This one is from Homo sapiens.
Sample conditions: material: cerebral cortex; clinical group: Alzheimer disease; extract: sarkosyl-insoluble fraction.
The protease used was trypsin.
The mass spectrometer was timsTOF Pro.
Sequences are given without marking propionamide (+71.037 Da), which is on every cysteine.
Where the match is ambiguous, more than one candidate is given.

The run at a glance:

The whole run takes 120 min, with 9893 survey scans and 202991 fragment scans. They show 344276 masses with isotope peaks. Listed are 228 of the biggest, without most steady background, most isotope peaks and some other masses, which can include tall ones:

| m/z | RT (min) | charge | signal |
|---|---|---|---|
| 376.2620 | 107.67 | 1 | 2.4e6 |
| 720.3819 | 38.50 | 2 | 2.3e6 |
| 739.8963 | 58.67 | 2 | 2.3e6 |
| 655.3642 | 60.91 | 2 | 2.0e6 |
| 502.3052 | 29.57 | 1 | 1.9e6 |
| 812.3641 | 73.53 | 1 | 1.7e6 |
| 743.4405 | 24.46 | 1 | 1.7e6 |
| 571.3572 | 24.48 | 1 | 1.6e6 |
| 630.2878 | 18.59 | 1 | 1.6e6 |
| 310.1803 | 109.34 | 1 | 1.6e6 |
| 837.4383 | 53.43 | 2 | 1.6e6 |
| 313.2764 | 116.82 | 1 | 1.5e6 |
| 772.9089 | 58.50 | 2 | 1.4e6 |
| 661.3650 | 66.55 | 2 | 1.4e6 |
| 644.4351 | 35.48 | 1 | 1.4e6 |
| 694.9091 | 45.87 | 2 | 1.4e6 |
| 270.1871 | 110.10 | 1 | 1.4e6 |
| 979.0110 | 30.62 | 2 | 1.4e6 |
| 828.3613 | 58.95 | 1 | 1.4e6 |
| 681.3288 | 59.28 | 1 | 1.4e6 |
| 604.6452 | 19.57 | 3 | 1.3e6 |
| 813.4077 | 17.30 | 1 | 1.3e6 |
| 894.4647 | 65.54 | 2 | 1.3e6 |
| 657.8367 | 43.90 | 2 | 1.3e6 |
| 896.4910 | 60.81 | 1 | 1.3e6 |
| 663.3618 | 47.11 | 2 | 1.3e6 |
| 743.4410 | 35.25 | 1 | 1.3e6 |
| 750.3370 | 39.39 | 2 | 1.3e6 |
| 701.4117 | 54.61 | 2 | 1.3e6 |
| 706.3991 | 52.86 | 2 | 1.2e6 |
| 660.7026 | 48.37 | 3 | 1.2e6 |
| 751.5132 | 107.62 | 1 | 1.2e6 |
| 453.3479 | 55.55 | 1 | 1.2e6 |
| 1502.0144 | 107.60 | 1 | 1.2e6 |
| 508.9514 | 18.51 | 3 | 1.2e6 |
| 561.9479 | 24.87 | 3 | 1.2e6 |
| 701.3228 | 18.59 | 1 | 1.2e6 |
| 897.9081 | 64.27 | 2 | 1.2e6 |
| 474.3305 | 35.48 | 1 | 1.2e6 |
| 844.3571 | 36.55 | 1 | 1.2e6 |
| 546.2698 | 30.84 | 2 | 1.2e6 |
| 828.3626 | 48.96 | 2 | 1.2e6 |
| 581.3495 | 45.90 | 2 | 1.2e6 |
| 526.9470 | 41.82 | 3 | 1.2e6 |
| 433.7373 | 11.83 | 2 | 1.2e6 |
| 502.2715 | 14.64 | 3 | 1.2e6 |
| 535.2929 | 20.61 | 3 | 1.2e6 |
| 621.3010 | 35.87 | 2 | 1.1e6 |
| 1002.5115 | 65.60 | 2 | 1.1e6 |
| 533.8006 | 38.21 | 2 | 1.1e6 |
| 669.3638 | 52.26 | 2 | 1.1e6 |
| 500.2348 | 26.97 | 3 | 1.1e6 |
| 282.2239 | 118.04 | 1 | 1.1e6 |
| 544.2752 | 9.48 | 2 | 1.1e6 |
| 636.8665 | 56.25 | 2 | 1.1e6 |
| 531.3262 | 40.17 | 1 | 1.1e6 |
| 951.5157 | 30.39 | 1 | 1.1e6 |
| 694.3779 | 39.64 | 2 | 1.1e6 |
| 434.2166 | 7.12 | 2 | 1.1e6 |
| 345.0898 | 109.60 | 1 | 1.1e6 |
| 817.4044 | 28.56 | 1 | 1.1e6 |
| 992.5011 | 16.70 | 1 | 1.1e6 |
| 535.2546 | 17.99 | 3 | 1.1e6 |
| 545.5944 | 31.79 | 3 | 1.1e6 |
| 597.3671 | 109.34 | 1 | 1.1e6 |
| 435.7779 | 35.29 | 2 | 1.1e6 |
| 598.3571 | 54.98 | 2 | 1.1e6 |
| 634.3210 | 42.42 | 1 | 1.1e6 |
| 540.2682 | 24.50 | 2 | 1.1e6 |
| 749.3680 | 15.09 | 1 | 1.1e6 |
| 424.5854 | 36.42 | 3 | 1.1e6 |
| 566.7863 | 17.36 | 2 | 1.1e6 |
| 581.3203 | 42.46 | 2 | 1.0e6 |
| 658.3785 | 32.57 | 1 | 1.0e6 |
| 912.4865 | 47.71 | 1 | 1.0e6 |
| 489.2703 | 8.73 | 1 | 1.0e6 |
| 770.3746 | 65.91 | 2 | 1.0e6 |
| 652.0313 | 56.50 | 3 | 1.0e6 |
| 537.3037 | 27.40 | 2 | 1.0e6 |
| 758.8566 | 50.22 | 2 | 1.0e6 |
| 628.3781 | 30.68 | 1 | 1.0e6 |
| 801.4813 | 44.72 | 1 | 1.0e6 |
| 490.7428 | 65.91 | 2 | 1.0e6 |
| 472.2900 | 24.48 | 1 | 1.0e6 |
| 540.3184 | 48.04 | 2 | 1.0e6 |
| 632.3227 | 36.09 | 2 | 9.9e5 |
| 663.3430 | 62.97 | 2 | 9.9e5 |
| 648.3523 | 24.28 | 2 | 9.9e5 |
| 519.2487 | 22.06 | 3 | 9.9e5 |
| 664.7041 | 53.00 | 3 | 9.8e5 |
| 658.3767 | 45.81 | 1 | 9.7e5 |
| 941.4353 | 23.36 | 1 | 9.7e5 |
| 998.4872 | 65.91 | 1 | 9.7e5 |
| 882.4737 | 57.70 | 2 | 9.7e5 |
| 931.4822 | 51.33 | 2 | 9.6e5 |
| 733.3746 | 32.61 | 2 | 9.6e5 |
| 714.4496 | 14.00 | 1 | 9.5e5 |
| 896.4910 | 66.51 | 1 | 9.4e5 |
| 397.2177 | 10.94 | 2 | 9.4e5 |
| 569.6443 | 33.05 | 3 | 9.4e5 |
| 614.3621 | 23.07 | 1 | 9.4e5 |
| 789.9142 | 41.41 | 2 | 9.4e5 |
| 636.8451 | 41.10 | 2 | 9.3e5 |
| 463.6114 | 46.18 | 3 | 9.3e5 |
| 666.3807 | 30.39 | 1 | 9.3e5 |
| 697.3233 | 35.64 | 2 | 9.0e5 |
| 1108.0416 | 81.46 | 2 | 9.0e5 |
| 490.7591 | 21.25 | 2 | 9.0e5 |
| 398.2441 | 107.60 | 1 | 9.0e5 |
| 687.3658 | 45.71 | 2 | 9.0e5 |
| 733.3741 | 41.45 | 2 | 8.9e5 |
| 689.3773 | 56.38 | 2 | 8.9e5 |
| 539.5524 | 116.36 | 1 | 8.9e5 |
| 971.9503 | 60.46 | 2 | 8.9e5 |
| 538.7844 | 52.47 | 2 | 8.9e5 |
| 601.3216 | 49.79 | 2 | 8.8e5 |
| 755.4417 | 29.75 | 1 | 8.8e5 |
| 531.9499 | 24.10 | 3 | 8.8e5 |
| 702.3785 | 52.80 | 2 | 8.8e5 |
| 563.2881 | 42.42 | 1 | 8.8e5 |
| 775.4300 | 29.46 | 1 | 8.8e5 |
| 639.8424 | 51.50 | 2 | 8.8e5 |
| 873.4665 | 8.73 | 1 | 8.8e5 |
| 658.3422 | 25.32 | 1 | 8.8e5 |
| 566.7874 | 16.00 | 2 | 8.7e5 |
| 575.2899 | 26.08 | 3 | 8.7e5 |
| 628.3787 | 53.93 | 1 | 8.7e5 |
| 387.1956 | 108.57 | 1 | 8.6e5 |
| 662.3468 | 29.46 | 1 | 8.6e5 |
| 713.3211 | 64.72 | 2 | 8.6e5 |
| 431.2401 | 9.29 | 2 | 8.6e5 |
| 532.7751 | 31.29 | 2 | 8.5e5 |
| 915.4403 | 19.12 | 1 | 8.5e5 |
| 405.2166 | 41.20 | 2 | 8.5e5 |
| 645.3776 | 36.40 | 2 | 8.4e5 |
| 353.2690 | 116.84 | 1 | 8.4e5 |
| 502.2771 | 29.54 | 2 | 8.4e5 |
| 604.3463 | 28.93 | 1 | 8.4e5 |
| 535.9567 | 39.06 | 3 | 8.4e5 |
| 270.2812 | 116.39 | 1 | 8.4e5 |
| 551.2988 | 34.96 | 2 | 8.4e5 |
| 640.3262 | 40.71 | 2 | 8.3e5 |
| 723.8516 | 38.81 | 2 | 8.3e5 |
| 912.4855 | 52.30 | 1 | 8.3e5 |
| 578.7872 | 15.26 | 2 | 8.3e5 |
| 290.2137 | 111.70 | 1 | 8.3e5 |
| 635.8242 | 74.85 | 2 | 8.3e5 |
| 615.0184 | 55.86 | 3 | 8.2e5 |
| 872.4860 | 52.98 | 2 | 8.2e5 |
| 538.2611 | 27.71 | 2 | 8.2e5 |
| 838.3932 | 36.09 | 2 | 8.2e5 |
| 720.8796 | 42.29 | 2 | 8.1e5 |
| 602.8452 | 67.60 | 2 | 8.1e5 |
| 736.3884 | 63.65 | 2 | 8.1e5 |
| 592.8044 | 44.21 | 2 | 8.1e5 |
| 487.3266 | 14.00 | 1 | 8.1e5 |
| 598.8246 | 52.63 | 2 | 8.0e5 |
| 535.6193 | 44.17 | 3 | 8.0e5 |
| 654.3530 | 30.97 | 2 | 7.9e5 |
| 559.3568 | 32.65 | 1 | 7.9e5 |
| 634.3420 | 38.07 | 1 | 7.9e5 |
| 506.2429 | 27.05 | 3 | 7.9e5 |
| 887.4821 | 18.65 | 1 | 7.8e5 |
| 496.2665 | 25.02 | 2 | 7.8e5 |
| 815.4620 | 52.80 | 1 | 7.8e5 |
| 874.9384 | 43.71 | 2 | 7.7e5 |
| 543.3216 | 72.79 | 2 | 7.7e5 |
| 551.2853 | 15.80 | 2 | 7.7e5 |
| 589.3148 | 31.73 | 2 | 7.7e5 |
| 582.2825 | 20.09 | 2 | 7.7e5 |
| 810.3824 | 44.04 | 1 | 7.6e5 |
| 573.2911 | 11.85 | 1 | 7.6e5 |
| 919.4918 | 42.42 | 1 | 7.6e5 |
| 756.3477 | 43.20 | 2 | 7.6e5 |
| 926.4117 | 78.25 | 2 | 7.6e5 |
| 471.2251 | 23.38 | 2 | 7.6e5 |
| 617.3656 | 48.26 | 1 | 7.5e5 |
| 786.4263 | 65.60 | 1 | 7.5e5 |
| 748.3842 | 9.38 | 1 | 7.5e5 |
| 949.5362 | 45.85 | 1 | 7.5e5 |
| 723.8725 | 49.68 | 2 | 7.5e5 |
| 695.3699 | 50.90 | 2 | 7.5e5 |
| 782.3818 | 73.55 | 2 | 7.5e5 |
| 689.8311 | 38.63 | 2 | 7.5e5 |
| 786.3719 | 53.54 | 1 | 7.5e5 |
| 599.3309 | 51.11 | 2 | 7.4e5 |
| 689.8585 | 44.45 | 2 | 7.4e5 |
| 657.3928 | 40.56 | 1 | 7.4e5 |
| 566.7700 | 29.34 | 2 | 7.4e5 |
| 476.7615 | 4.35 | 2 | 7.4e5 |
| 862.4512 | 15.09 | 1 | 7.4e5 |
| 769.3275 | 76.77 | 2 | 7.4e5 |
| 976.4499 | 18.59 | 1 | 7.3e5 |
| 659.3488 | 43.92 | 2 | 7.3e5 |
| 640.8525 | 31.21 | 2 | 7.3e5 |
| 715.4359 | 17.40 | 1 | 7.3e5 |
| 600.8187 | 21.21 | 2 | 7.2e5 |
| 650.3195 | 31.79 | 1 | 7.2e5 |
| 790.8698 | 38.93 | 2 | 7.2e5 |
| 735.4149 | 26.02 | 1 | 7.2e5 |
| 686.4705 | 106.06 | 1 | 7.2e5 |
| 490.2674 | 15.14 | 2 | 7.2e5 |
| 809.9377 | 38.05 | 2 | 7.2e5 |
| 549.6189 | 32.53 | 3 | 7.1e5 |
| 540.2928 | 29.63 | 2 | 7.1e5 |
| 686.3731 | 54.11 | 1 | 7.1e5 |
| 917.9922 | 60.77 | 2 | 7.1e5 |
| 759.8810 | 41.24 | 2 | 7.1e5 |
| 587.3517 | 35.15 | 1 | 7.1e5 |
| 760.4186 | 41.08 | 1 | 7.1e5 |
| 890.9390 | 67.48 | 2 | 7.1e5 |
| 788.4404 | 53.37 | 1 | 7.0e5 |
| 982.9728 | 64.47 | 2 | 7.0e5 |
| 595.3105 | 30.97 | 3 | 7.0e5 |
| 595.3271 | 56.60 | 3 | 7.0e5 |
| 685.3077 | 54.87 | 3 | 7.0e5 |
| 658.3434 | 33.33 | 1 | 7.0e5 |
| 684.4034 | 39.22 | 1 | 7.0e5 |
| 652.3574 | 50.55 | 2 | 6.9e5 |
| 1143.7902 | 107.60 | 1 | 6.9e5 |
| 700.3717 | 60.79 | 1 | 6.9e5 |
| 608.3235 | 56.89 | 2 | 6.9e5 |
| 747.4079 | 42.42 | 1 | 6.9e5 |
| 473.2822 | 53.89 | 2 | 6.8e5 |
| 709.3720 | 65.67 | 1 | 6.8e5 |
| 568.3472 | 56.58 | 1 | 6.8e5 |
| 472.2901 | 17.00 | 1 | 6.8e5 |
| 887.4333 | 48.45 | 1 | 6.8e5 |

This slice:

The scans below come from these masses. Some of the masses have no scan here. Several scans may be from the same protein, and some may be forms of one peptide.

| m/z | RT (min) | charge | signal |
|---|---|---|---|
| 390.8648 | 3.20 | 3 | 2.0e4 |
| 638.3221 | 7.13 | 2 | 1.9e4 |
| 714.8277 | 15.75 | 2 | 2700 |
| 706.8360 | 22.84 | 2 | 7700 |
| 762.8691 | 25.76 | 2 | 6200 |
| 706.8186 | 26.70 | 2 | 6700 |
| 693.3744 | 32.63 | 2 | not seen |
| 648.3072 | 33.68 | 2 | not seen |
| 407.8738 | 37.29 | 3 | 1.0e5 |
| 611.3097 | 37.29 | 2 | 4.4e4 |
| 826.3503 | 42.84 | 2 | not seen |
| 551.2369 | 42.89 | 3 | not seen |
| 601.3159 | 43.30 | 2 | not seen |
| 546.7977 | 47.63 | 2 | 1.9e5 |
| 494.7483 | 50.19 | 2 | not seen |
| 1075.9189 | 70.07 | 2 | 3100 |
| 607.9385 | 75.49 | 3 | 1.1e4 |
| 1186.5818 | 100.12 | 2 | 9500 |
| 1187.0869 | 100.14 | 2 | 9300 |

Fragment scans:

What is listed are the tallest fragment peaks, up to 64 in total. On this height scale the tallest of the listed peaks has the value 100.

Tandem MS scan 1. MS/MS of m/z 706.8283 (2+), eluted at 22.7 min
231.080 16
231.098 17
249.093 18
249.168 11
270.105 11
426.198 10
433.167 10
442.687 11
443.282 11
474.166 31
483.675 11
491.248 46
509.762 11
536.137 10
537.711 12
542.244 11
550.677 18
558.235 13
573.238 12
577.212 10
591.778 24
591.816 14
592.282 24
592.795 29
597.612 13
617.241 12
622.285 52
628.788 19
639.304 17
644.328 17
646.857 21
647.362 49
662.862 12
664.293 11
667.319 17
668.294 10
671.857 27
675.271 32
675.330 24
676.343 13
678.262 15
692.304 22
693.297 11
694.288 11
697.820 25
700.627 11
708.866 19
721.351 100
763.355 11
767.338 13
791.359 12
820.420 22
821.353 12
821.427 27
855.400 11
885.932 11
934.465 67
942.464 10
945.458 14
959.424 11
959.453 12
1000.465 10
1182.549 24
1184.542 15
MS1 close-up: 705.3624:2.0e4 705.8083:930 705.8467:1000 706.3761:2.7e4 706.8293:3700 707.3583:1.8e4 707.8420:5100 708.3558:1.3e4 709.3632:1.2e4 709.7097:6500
Peak identities: 491.248 is y4; 622.285 is y5 +M; 721.351 is y6 +V; 820.420 is y7 +V; 934.465 is y8 +N; 1182.549 is y10 +TM[Oxidation]; 591.778 is y10++; 231.098 is b2 +TE; 791.359 is b7; 675.271 is b6-NH3; 697.820 is precursor-H2O++; 592.282 is y10++ isotope
Peptide call: TETM[Oxidation]NVVMETNK
Estimated probability: 99%
Source protein: Nucleoprotein TPR (TPR, P12270)

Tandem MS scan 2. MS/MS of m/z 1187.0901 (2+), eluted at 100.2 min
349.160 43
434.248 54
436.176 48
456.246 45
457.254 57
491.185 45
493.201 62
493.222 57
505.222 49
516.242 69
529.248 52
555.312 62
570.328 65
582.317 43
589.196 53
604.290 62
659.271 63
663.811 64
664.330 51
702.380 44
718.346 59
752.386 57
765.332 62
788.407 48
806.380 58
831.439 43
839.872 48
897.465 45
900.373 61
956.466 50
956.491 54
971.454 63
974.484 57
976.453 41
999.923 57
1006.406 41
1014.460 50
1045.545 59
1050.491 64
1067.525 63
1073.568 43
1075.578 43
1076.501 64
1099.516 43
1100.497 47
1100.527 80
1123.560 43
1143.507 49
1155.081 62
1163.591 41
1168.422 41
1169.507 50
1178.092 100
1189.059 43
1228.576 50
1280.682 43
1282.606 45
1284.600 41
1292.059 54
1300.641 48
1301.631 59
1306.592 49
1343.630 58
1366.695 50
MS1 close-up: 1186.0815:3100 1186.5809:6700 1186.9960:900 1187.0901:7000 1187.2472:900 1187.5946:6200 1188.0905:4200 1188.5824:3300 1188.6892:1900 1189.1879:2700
Peak identities: 349.160 is y2 +CR; 1178.092 is precursor-H2O++
Peptide call: PAVCVPVRCQSSVCVPVSCR
Estimated probability: 20%
Alternative assignments: FLVLDEADGLLSQ[Deamidated]GYSDFINR (20%); FLVLDEADGLLSQGYSDFINR picked at isotope +1 (15%); anything else (45%)

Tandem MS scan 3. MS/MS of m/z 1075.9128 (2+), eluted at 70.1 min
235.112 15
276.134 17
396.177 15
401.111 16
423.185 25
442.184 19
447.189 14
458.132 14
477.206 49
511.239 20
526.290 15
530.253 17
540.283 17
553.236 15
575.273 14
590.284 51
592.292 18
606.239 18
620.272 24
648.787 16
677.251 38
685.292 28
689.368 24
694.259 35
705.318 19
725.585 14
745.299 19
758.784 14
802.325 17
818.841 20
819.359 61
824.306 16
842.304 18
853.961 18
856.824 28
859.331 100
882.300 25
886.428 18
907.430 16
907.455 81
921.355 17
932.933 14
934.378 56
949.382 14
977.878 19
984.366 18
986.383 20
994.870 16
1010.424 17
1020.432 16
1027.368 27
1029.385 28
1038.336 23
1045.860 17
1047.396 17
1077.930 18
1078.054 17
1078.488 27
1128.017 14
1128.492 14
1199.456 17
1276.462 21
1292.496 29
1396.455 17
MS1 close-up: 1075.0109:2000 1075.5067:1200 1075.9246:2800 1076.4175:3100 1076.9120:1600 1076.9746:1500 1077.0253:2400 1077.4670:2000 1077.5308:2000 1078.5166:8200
Peak identities: 423.185 is y3 +QEF; 685.292 is y5 +DF; 859.331 is y6 +C; 477.206 is b4; 590.284 is b5 +L; 705.318 is b6 +D; 819.359 is b7 +N; 934.378 is b8 +D; 1292.496 is b12; 553.236 is y4-NH3; 842.304 is y6-NH3; 1027.368 is y8-H2O; 526.290 is b5-CH4SO; 802.325 is b7-NH3
Peptide call: VM[Oxidation]ETLDNDGDGECDFQEF
Estimated probability: 80%
Alternative assignments: anything else (20%)
Source protein: Protein S100-B (S100B, P04271), if the peptide is right

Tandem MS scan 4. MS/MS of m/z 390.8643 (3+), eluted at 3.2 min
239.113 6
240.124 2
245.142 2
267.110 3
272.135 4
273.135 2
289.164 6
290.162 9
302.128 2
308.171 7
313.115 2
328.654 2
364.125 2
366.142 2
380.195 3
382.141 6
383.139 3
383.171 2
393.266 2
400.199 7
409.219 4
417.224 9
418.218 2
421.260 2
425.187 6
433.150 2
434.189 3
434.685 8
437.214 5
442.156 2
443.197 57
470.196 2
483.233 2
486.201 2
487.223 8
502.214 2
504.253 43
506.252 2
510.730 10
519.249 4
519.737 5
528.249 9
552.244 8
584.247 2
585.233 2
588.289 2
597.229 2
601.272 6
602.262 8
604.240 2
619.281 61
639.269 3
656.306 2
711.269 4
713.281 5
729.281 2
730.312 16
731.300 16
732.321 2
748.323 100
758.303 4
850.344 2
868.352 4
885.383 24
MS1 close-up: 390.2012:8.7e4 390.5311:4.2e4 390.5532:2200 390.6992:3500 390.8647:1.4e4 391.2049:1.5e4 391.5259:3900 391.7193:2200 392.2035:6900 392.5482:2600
Peak identities: -
Peptide call: unidentified
Several fragments fit a peptide of similar m/z: LGIHEDSQNR, charge 3, m/z 390.20; its peaks: 289.164 is y2; 417.224 is y3; 504.253 is y4; 619.281 is y5; 748.323 is y6; 885.383 is y7

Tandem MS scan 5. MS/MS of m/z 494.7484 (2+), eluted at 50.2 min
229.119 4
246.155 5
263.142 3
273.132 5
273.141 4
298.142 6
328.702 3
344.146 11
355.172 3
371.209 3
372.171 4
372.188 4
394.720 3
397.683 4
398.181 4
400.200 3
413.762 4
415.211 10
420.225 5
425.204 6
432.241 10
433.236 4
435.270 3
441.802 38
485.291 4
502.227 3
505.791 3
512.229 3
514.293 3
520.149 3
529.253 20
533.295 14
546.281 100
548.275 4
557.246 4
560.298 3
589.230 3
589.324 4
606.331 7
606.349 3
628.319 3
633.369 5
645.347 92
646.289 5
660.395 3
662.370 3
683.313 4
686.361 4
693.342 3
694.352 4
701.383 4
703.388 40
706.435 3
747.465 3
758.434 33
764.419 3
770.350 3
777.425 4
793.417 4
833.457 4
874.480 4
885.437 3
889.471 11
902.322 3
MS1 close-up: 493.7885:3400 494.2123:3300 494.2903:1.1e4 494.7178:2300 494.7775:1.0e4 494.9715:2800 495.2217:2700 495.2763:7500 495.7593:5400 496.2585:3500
Peak identities: 246.155 is y2 +AR; 432.241 is y3 +W; 546.281 is y4 +N; 645.347 is y5 +V; 758.434 is y6 +L; 344.146 is b3 +DDL; 557.246 is b5 +VN; 415.211 is y3-NH3; 529.253 is y4-NH3; 628.319 is y5-NH3; 371.209 is y6-NH3++; 425.204 is b4-H2O; 229.119 is int. DL; 400.200 is int. VNW
Peptide call: DDLVNWAR
Estimated probability: 99%
Source protein: NADH dehydrogenase [ubiquinone] iron-sulfur protein 7, mitochondrial (NDUFS7, O75251)

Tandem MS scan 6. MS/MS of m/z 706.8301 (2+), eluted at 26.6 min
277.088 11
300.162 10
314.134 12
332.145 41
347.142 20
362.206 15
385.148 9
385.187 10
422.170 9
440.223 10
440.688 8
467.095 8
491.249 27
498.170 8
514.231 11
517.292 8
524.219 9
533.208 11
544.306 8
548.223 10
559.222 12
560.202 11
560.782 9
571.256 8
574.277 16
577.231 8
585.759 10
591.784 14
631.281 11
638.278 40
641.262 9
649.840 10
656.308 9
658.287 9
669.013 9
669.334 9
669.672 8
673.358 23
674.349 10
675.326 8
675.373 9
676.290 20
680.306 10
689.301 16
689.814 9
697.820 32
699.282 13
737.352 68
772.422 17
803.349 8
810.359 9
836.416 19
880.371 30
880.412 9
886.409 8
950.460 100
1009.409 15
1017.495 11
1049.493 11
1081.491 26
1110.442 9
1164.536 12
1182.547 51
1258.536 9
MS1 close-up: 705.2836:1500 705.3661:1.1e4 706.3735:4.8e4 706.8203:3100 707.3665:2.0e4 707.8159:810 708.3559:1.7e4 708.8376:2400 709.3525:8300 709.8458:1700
The same precursor as scan 1, but 4 min later. A modification may sit on another residue here, which would move the fragments between the two sites. Shared peaks include scan 1's y4, y10 and y10++.
Peak identities: 362.206 is y3 +TNK; 491.249 is y4 +E; 638.278 is y5 +M[Oxidation]; 737.352 is y6 +V; 836.416 is y7 +V; 950.460 is y8 +N; 1081.491 is y9 +M; 1182.547 is y10 +T; 591.784 is y10++; 656.308 is y11++ +E; 332.145 is b3 +TET; 577.231 is b5 +MN; 676.290 is b6 +V; 772.422 is y7-CH4SO; 1164.536 is y10-H2O; 314.134 is b3-H2O; 559.222 is b5-H2O; 560.202 is b5-NH3; 658.287 is b6-H2O; 697.820 is precursor-H2O++
Peptide call: TETMNVVM[Oxidation]ETNK
Estimated probability: 99%
Source protein: Nucleoprotein TPR (TPR, P12270)

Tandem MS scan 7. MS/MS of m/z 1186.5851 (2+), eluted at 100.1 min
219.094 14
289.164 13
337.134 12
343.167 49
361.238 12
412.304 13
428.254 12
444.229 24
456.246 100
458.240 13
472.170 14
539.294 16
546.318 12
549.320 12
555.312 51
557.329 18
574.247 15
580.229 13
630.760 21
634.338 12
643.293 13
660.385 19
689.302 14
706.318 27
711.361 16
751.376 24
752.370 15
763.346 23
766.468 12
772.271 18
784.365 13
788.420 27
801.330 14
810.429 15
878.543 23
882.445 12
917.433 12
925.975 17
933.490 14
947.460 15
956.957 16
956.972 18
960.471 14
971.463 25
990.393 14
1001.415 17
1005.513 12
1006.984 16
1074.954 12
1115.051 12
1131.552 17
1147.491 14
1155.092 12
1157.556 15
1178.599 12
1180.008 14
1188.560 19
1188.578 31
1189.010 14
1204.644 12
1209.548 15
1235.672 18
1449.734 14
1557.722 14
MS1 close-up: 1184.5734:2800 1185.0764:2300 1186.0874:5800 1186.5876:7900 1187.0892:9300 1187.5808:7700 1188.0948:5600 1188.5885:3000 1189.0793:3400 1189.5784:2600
Peak identities: 289.164 is y2 +NR; 549.320 is y4 +FI; 751.376 is y6 +SD; 971.463 is y8 +GY; 1006.984 is y18++; 788.420 is b7; 960.471 is b9 +DG
Peptide call: FLVLDEADGLLSQGYSDFINR
Estimated probability: 90%
Source protein: ATP-dependent RNA helicase DDX1 (DDX1, Q92499)

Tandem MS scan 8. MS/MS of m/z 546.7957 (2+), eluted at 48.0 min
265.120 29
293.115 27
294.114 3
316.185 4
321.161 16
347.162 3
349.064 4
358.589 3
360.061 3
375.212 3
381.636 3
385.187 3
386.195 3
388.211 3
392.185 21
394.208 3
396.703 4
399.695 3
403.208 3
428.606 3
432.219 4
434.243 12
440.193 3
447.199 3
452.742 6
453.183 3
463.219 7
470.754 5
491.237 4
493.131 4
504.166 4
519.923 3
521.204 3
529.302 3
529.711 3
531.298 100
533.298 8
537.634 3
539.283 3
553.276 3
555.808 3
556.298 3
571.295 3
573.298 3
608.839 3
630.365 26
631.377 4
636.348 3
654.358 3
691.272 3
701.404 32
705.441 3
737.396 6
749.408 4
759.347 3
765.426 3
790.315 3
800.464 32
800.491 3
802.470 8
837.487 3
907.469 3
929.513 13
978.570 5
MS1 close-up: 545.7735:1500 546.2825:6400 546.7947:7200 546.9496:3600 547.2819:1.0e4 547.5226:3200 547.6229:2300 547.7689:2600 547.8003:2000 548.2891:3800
Peak identities: 321.161 is y2 +CK; 434.243 is y3 +L; 531.298 is y4 +P; 630.365 is y5 +V; 701.404 is y6 +A; 800.464 is y7 +V; 929.513 is y8 +E; 293.115 is b2 +YE; 392.185 is b3 +V; 463.219 is b4 +A; 265.120 is a2
Peptide call: YEVAVPLCK
Estimated probability: 99%
Source protein: Kinesin light chain 1 (KLC1, Q07866) (or a close relative)

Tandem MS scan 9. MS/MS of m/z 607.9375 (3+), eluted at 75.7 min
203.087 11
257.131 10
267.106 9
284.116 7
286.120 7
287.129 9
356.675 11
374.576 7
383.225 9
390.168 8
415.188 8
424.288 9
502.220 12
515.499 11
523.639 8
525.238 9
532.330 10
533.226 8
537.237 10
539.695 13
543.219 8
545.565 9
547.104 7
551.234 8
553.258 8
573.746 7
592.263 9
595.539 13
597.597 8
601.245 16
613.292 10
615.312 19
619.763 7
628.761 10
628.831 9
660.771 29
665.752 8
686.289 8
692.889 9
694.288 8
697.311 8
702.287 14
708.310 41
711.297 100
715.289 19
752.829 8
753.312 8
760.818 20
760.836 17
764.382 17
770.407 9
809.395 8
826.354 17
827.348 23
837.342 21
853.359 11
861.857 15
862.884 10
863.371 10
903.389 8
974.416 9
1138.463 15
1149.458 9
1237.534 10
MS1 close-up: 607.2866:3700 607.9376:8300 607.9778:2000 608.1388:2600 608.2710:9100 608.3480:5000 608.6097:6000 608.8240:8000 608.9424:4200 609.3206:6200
Peak identities: 708.310 is y5; 837.342 is y6 +E; 974.416 is y7 +H; 660.771 is y10++ +TAC; 711.297 is y11++ +T; 760.836 is y12++ +V; 826.354 is y13++ +M; 551.234 is y13+++; 861.857 is y14++ +A; 267.106 is y2-H2O; 543.219 is y4-H2O; 601.245 is y9-H2O++; 702.287 is y11-H2O++
Peptide call: VAMVTTACHEFFEHE
Estimated probability: 99%
Source protein: Protein S100-B (S100B, P04271)

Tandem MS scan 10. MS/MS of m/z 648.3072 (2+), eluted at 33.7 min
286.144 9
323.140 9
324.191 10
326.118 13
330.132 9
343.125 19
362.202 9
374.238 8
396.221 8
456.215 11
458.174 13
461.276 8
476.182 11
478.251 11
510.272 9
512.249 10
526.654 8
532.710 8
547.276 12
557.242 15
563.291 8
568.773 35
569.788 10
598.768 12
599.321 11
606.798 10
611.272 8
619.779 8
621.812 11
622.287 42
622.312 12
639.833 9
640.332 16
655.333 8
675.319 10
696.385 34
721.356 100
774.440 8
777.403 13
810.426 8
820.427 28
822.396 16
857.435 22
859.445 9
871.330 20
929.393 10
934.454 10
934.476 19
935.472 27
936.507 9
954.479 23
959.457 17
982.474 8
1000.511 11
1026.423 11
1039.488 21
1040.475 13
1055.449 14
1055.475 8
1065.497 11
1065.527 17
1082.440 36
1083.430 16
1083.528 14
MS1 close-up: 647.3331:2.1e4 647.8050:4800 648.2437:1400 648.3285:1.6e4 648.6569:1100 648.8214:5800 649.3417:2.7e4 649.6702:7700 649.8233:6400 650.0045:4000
Relative to scan 1, this peptide measures about 117.04 Da lighter. Recurring here: that scan's y5, y6, y7 and y8. Shifted by that mass: that scan's y10 to 1065.497 (y9 here).
Peak identities: 362.202 is y3 +TNK; 622.287 is y5 +ME; 721.356 is y6 +V; 820.427 is y7 +V; 934.476 is y8 +N; 1065.497 is y9 +M; 476.182 is b4; 458.174 is b4-H2O; 557.242 is b5-H2O
Peptide call: ETMNVVMETNK
Estimated probability: 99%
Source protein: Nucleoprotein TPR (TPR, P12270)

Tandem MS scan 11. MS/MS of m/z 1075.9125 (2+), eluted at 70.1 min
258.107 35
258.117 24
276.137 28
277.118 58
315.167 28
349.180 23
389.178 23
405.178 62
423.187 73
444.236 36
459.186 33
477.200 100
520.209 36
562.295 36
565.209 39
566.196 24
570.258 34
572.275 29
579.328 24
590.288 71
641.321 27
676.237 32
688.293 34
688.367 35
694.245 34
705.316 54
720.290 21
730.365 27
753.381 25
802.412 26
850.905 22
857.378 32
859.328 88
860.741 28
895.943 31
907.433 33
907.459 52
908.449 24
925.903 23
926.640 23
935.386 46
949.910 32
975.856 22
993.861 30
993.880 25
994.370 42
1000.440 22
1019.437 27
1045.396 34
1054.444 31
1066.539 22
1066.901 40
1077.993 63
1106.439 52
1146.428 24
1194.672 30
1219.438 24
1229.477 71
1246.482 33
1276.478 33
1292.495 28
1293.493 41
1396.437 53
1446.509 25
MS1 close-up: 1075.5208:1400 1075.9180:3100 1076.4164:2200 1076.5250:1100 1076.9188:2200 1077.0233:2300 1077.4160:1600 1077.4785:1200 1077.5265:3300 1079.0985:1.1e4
Peak identities: 423.187 is y3 +QEF; 570.258 is y4 +F; 859.328 is y6 +CD; 1045.396 is y8 +GE; 1446.509 is y12; 477.200 is b4; 590.288 is b5 +L; 705.316 is b6 +D; 1106.439 is b10; 1292.495 is b12 +GE; 277.118 is y2-H2O; 405.178 is y3-H2O; 459.186 is b4-H2O; 572.275 is b5-H2O; 1146.428 is b11-NH3; 562.295 is a5; 1066.901 is precursor-H2O++; 565.209 is int. CDFQ; 566.196 is int. ECDF; 1293.493 is b12 isotope
Peptide call: VM[Oxidation]ETLDNDGDGECDFQEF
Estimated probability: 90%
Source protein: Protein S100-B (S100B, P04271)

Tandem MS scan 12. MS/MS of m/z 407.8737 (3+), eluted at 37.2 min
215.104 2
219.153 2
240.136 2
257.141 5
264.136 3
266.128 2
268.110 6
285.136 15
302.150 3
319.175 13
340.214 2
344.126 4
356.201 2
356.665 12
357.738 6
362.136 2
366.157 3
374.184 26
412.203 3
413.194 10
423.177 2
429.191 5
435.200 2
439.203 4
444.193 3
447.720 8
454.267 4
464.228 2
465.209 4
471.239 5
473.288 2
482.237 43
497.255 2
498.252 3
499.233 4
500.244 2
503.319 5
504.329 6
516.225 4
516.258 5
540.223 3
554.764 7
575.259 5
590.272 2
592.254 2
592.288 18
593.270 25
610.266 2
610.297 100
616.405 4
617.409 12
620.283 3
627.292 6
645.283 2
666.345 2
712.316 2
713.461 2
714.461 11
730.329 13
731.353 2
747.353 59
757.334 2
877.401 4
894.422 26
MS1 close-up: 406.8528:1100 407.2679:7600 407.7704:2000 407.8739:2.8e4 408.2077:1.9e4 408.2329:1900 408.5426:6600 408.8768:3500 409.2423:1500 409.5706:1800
Peak identities: 319.175 is y3 +SGR; 482.237 is y4 +Y; 610.297 is y5 +Q; 747.353 is y6 +H; 374.184 is y6++; 894.422 is y7 +F; 447.720 is y7++; 497.255 is y8++ +V; 554.764 is y9++ +D; 302.150 is y3-NH3; 464.228 is y4-H2O; 465.209 is y4-NH3; 592.288 is y5-H2O; 593.270 is y5-NH3; 730.329 is y6-NH3; 877.401 is y7-NH3; 439.203 is y7-NH3++; 215.104 is int. DV; 257.141 is int. FH-CO; 266.128 is int. HQ; 285.136 is int. FH; 413.194 is int. FHQ; 429.191 is int. HQY; 499.233 is int. DVFH; 516.225 is int. HQYS
Peptide call: IDVFHQYSGR
Estimated probability: 99%
Source protein: Protein S100-B (S100B, P04271)

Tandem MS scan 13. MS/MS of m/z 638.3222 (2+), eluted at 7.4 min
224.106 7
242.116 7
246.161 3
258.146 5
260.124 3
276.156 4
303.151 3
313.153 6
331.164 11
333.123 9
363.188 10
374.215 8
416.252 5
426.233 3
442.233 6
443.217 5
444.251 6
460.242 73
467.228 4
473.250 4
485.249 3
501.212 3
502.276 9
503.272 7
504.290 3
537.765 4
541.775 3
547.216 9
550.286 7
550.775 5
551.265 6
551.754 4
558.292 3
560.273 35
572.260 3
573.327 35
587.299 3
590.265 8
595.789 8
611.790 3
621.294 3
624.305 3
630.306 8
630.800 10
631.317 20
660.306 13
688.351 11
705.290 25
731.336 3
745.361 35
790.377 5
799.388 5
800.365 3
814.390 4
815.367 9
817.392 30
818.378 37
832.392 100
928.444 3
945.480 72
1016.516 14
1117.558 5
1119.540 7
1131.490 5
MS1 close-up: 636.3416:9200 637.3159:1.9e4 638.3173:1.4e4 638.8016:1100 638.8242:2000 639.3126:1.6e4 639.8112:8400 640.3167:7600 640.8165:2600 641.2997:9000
Peak identities: 246.161 is y2 +AR; 374.215 is y3 +Q; 502.276 is y4 +Q; 631.317 is y5 +E; 745.361 is y6 +N; 832.392 is y7 +S; 945.480 is y8 +L; 473.250 is y8++; 1016.516 is y9 +A; 1117.558 is y10 +T; 260.124 is b3 +AST; 331.164 is b4 +A; 444.251 is b5 +L; 485.249 is y4-NH3; 814.390 is y7-H2O; 815.367 is y7-NH3; 928.444 is y8-NH3; 550.286 is y10-H2O++; 550.775 is y10-NH3++; 242.116 is b3-H2O; 313.153 is b4-H2O; 426.233 is b5-H2O; 416.252 is a5
Peptide call: ASTALSNEQQAR
Estimated probability: 99%
Source protein: Nucleoprotein TPR (TPR, P12270)
Looks chimeric with: SACKEDIPSEK, charge 2, m/z 639.31; its peaks: 276.156 is y2; 333.123 is b3; 363.188 is y3; 460.242 is y4; 573.327 is y5; 590.265 is b5; 688.351 is y6; 705.290 is b6; 817.392 is y7; 818.378 is b7; 1119.540 is y9

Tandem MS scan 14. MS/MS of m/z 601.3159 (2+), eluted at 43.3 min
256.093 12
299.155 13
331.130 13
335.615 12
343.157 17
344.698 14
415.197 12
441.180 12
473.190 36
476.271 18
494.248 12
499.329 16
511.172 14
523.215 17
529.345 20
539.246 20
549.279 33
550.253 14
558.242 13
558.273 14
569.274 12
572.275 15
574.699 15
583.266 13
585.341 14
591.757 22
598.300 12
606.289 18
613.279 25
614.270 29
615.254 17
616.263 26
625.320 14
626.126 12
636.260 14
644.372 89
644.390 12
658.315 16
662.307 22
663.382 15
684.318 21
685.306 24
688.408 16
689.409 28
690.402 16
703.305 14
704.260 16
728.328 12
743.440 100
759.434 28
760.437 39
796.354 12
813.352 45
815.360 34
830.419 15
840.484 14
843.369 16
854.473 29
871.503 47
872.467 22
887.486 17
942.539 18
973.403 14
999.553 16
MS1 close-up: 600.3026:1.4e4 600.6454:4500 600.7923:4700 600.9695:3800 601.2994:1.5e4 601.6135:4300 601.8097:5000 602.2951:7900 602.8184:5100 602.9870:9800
Peak identities: 529.345 is y4; 644.372 is y5 +D; 743.440 is y6 +V; 871.503 is y7 +Q; 942.539 is y8 +A; 999.553 is y9 +G; 331.130 is b4; 558.242 is b6 +QV; 854.473 is y7-NH3; 441.180 is b5-H2O
Peptide call: DSGAQVDLLQR
Estimated probability: 99%
Source protein: Nesprin-1 (SYNE1, Q8NF91)

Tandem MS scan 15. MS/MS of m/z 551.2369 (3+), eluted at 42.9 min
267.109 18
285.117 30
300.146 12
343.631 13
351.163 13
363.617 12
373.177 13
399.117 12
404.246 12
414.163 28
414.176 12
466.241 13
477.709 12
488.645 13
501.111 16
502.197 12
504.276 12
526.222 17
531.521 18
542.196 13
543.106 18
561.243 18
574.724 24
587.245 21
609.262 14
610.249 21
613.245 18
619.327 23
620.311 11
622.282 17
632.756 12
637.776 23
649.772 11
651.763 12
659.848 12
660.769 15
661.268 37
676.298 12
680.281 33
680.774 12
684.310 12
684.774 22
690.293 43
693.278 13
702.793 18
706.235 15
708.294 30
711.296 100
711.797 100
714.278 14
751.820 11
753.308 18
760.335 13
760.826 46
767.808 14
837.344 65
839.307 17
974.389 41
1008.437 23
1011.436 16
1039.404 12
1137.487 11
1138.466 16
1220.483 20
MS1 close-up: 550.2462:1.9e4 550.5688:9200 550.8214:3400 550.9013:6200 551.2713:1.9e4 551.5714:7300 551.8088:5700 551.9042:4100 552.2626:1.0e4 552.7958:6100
Compared with scan 9, this peptide measures about 170.10 Da lighter. Shared peaks include scan 9's y5, y6, y10++, y11++ and y12++.
Peak identities: 285.117 is y2 +HE; 414.163 is y3 +E; 708.294 is y5 +FF; 837.344 is y6 +E; 974.389 is y7 +H; 574.724 is y8++ +C; 610.249 is y9++ +A; 660.769 is y10++ +T; 711.296 is y11++ +T; 760.826 is y12++ +V; 267.109 is y2-H2O; 690.293 is y5-H2O; 651.763 is y10-H2O++; 751.820 is y12-H2O++; 414.176 is int. HEF; 561.243 is int. HEFF; 711.797 is y11++ isotope
Peptide call: MVTTACHEFFEHE
Estimated probability: 99%
Source protein: Protein S100-B (S100B, P04271)

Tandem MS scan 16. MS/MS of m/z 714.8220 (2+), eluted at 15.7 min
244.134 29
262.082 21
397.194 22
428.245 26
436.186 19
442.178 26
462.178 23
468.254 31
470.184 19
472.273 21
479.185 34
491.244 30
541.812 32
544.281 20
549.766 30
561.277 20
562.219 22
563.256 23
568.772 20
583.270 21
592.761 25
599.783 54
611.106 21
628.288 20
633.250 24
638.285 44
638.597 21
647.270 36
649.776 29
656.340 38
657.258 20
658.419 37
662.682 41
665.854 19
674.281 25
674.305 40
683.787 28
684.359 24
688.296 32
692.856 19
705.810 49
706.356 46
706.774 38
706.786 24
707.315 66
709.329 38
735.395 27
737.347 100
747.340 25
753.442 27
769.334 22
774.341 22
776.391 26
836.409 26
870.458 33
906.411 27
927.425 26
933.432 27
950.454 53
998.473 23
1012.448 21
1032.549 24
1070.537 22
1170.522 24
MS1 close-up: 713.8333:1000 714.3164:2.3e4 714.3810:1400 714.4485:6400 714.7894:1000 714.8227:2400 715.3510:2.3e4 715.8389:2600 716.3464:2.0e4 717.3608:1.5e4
Relative to scan 6, this peptide measures about 15.98 Da heavier. Recurring here: scan 6's y4, y5, y6, y7 and y8. Moved by the same mass, divided by the ion's charge: scan 6's y10++ to 599.783.
Peak identities: 491.244 is y4; 638.285 is y5 +M[Oxidation]; 737.347 is y6 +V; 836.409 is y7 +V; 950.454 is y8 +N; 599.783 is y10++ +TM[Oxidation]; 479.185 is b4; 933.432 is y8-NH3; 628.288 is b6-CH4SO; 674.281 is b6-H2O; 774.341 is b7-NH3; 705.810 is precursor-H2O++
Peptide call: TETM[Oxidation]NVVM[Oxidation]ETNK
Estimated probability: 99%
Source protein: Nucleoprotein TPR (TPR, P12270)

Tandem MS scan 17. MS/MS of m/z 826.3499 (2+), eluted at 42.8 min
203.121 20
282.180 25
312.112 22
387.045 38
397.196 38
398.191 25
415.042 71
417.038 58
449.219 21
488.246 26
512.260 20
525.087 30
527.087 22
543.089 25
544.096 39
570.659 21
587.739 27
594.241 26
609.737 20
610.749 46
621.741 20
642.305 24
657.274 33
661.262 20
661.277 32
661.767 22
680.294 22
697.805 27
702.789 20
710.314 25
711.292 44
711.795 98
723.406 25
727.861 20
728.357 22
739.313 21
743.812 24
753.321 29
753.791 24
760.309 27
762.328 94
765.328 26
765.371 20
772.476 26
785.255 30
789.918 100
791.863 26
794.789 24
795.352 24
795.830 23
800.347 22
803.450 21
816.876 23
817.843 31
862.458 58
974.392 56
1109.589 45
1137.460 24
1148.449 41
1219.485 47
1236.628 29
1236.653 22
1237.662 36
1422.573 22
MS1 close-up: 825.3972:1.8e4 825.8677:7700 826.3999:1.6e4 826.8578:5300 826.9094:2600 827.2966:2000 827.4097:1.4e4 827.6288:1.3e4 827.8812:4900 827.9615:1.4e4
Peak identities: 974.392 is y7; 1148.449 is y8 +C; 1219.485 is y9 +A; 711.292 is y11++ +TT; 743.812 is b12-H2O++; 203.121 is a2; 817.843 is precursor-NH3++
Peptide call: MVTTACHEFFEHE
Estimated probability: 65%
Alternative assignments: anything else (35%)
Source protein: Protein S100-B (S100B, P04271), if the peptide is right

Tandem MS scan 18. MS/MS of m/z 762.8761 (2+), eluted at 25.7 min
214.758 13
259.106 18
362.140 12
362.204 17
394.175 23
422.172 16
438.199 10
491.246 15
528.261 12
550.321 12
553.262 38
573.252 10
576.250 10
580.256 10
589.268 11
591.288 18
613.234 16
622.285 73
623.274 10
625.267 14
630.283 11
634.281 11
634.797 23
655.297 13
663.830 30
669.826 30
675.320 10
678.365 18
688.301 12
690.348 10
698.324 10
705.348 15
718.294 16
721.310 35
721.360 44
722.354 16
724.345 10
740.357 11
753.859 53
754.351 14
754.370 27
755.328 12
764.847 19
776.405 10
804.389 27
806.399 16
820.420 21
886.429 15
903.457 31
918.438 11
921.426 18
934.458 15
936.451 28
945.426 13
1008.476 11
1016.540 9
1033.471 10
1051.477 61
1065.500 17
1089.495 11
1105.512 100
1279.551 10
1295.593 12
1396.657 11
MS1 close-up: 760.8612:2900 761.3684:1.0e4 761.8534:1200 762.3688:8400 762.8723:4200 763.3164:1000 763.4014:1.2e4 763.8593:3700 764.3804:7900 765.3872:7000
Compared with scan 10, this peptide measures about 229.14 Da heavier. The peaks in common include that scan's y3, y5, y6, y7, y8 and y9.
Peak identities: 362.204 is y3 +TNK; 491.246 is y4 +E; 622.285 is y5 +M; 721.360 is y6 +V; 820.420 is y7 +V; 934.458 is y8 +N; 1065.500 is y9 +M; 1295.593 is y11 +ET; 1396.657 is y12 +T; 591.288 is b5; 804.389 is b7 +NV; 903.457 is b8 +V; 688.301 is b6-NH3; 886.429 is b8-NH3; 753.859 is precursor-H2O++; 754.351 is precursor-NH3++
Peptide call: KTETMNVVMETNK
Estimated probability: 99%
Source protein: Nucleoprotein TPR (TPR, P12270)

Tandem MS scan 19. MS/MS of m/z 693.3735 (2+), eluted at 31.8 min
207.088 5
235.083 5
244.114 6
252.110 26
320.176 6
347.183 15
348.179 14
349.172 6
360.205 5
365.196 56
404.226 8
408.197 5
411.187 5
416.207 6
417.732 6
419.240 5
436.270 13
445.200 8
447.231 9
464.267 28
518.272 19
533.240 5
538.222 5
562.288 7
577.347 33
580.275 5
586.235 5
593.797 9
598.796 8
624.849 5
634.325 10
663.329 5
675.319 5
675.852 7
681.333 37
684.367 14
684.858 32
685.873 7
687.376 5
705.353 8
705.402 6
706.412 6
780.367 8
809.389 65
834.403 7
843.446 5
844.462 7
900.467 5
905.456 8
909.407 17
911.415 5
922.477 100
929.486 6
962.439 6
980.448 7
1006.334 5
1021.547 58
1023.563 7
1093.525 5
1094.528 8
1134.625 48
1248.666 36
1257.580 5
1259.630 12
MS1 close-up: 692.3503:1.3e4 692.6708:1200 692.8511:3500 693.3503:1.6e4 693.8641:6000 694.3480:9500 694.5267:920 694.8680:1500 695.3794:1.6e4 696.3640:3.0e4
Peak identities: 360.205 is y3 +QGR; 447.231 is y4 +S; 518.272 is y5 +A; 681.333 is y6 +Y; 809.389 is y7 +Q; 922.477 is y8 +I; 1021.547 is y9 +V; 1134.625 is y10 +L; 1248.666 is y11 +N; 624.849 is y11++; 252.110 is b2 +HN; 365.196 is b3 +L; 464.267 is b4 +V; 577.347 is b5 +I; 705.402 is b6 +Q; 663.329 is y6-H2O; 905.456 is y8-NH3; 235.083 is b2-NH3; 347.183 is b3-H2O; 436.270 is a4; 684.367 is precursor-H2O++; 684.858 is precursor-NH3++
Peptide call: HNLVIQYASQGR
Estimated probability: 99%
Source protein: Kinesin light chain 1 (KLC1, Q07866) (or a close relative)

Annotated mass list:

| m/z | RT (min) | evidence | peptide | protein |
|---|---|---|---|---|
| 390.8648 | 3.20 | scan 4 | unknown | - |
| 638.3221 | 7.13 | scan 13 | ASTALSNEQQAR | TPR |
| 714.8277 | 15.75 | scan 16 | TETM[Oxidation]NVVM[Oxidation]ETNK | TPR |
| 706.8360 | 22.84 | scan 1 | TETM[Oxidation]NVVMETNK | TPR |
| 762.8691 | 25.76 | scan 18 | KTETMNVVMETNK | TPR |
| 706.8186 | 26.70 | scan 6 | TETMNVVM[Oxidation]ETNK | TPR |
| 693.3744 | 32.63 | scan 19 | HNLVIQYASQGR | KLC1 (or a close relative) |
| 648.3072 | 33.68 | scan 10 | ETMNVVMETNK | TPR |
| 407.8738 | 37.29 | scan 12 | IDVFHQYSGR | S100B |
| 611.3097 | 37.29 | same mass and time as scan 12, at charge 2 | IDVFHQYSGR | S100B |
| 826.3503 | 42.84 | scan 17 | MVTTACHEFFEHE (uncertain) | S100B, if the peptide is right |
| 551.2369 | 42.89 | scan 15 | MVTTACHEFFEHE | S100B |
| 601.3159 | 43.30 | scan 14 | DSGAQVDLLQR | SYNE1 |
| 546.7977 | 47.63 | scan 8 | YEVAVPLCK | KLC1 (or a close relative) |
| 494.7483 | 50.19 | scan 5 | DDLVNWAR | NDUFS7 |
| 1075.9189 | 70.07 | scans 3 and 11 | VM[Oxidation]ETLDNDGDGECDFQEF | S100B |
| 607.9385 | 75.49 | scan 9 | VAMVTTACHEFFEHE | S100B |
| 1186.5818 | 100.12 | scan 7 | FLVLDEADGLLSQGYSDFINR | DDX1 |
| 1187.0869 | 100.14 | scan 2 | PAVCVPVRCQSSVCVPVSCR (only a guess) | - |

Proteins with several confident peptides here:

- Scans 1, 6, 10, 13, 16 and 18: 4 peptides of Nucleoprotein TPR (TPR, P12270). These scans cover residues 1054-1065 and 1265-1277 of its 2363 residues.
- Scans 8 and 19: 2 peptides of Kinesin light chain 1 (KLC1, Q07866). These scans cover residues 217-237 of its 573 residues. Each could also come from a close relative.
- Scans 9, 11, 12 and 15: 4 peptides of Protein S100-B (S100B, P04271). These scans cover residues 12-21, 57-74 and 78-92 of its 92 residues. Scans 3 and 17 may belong here too.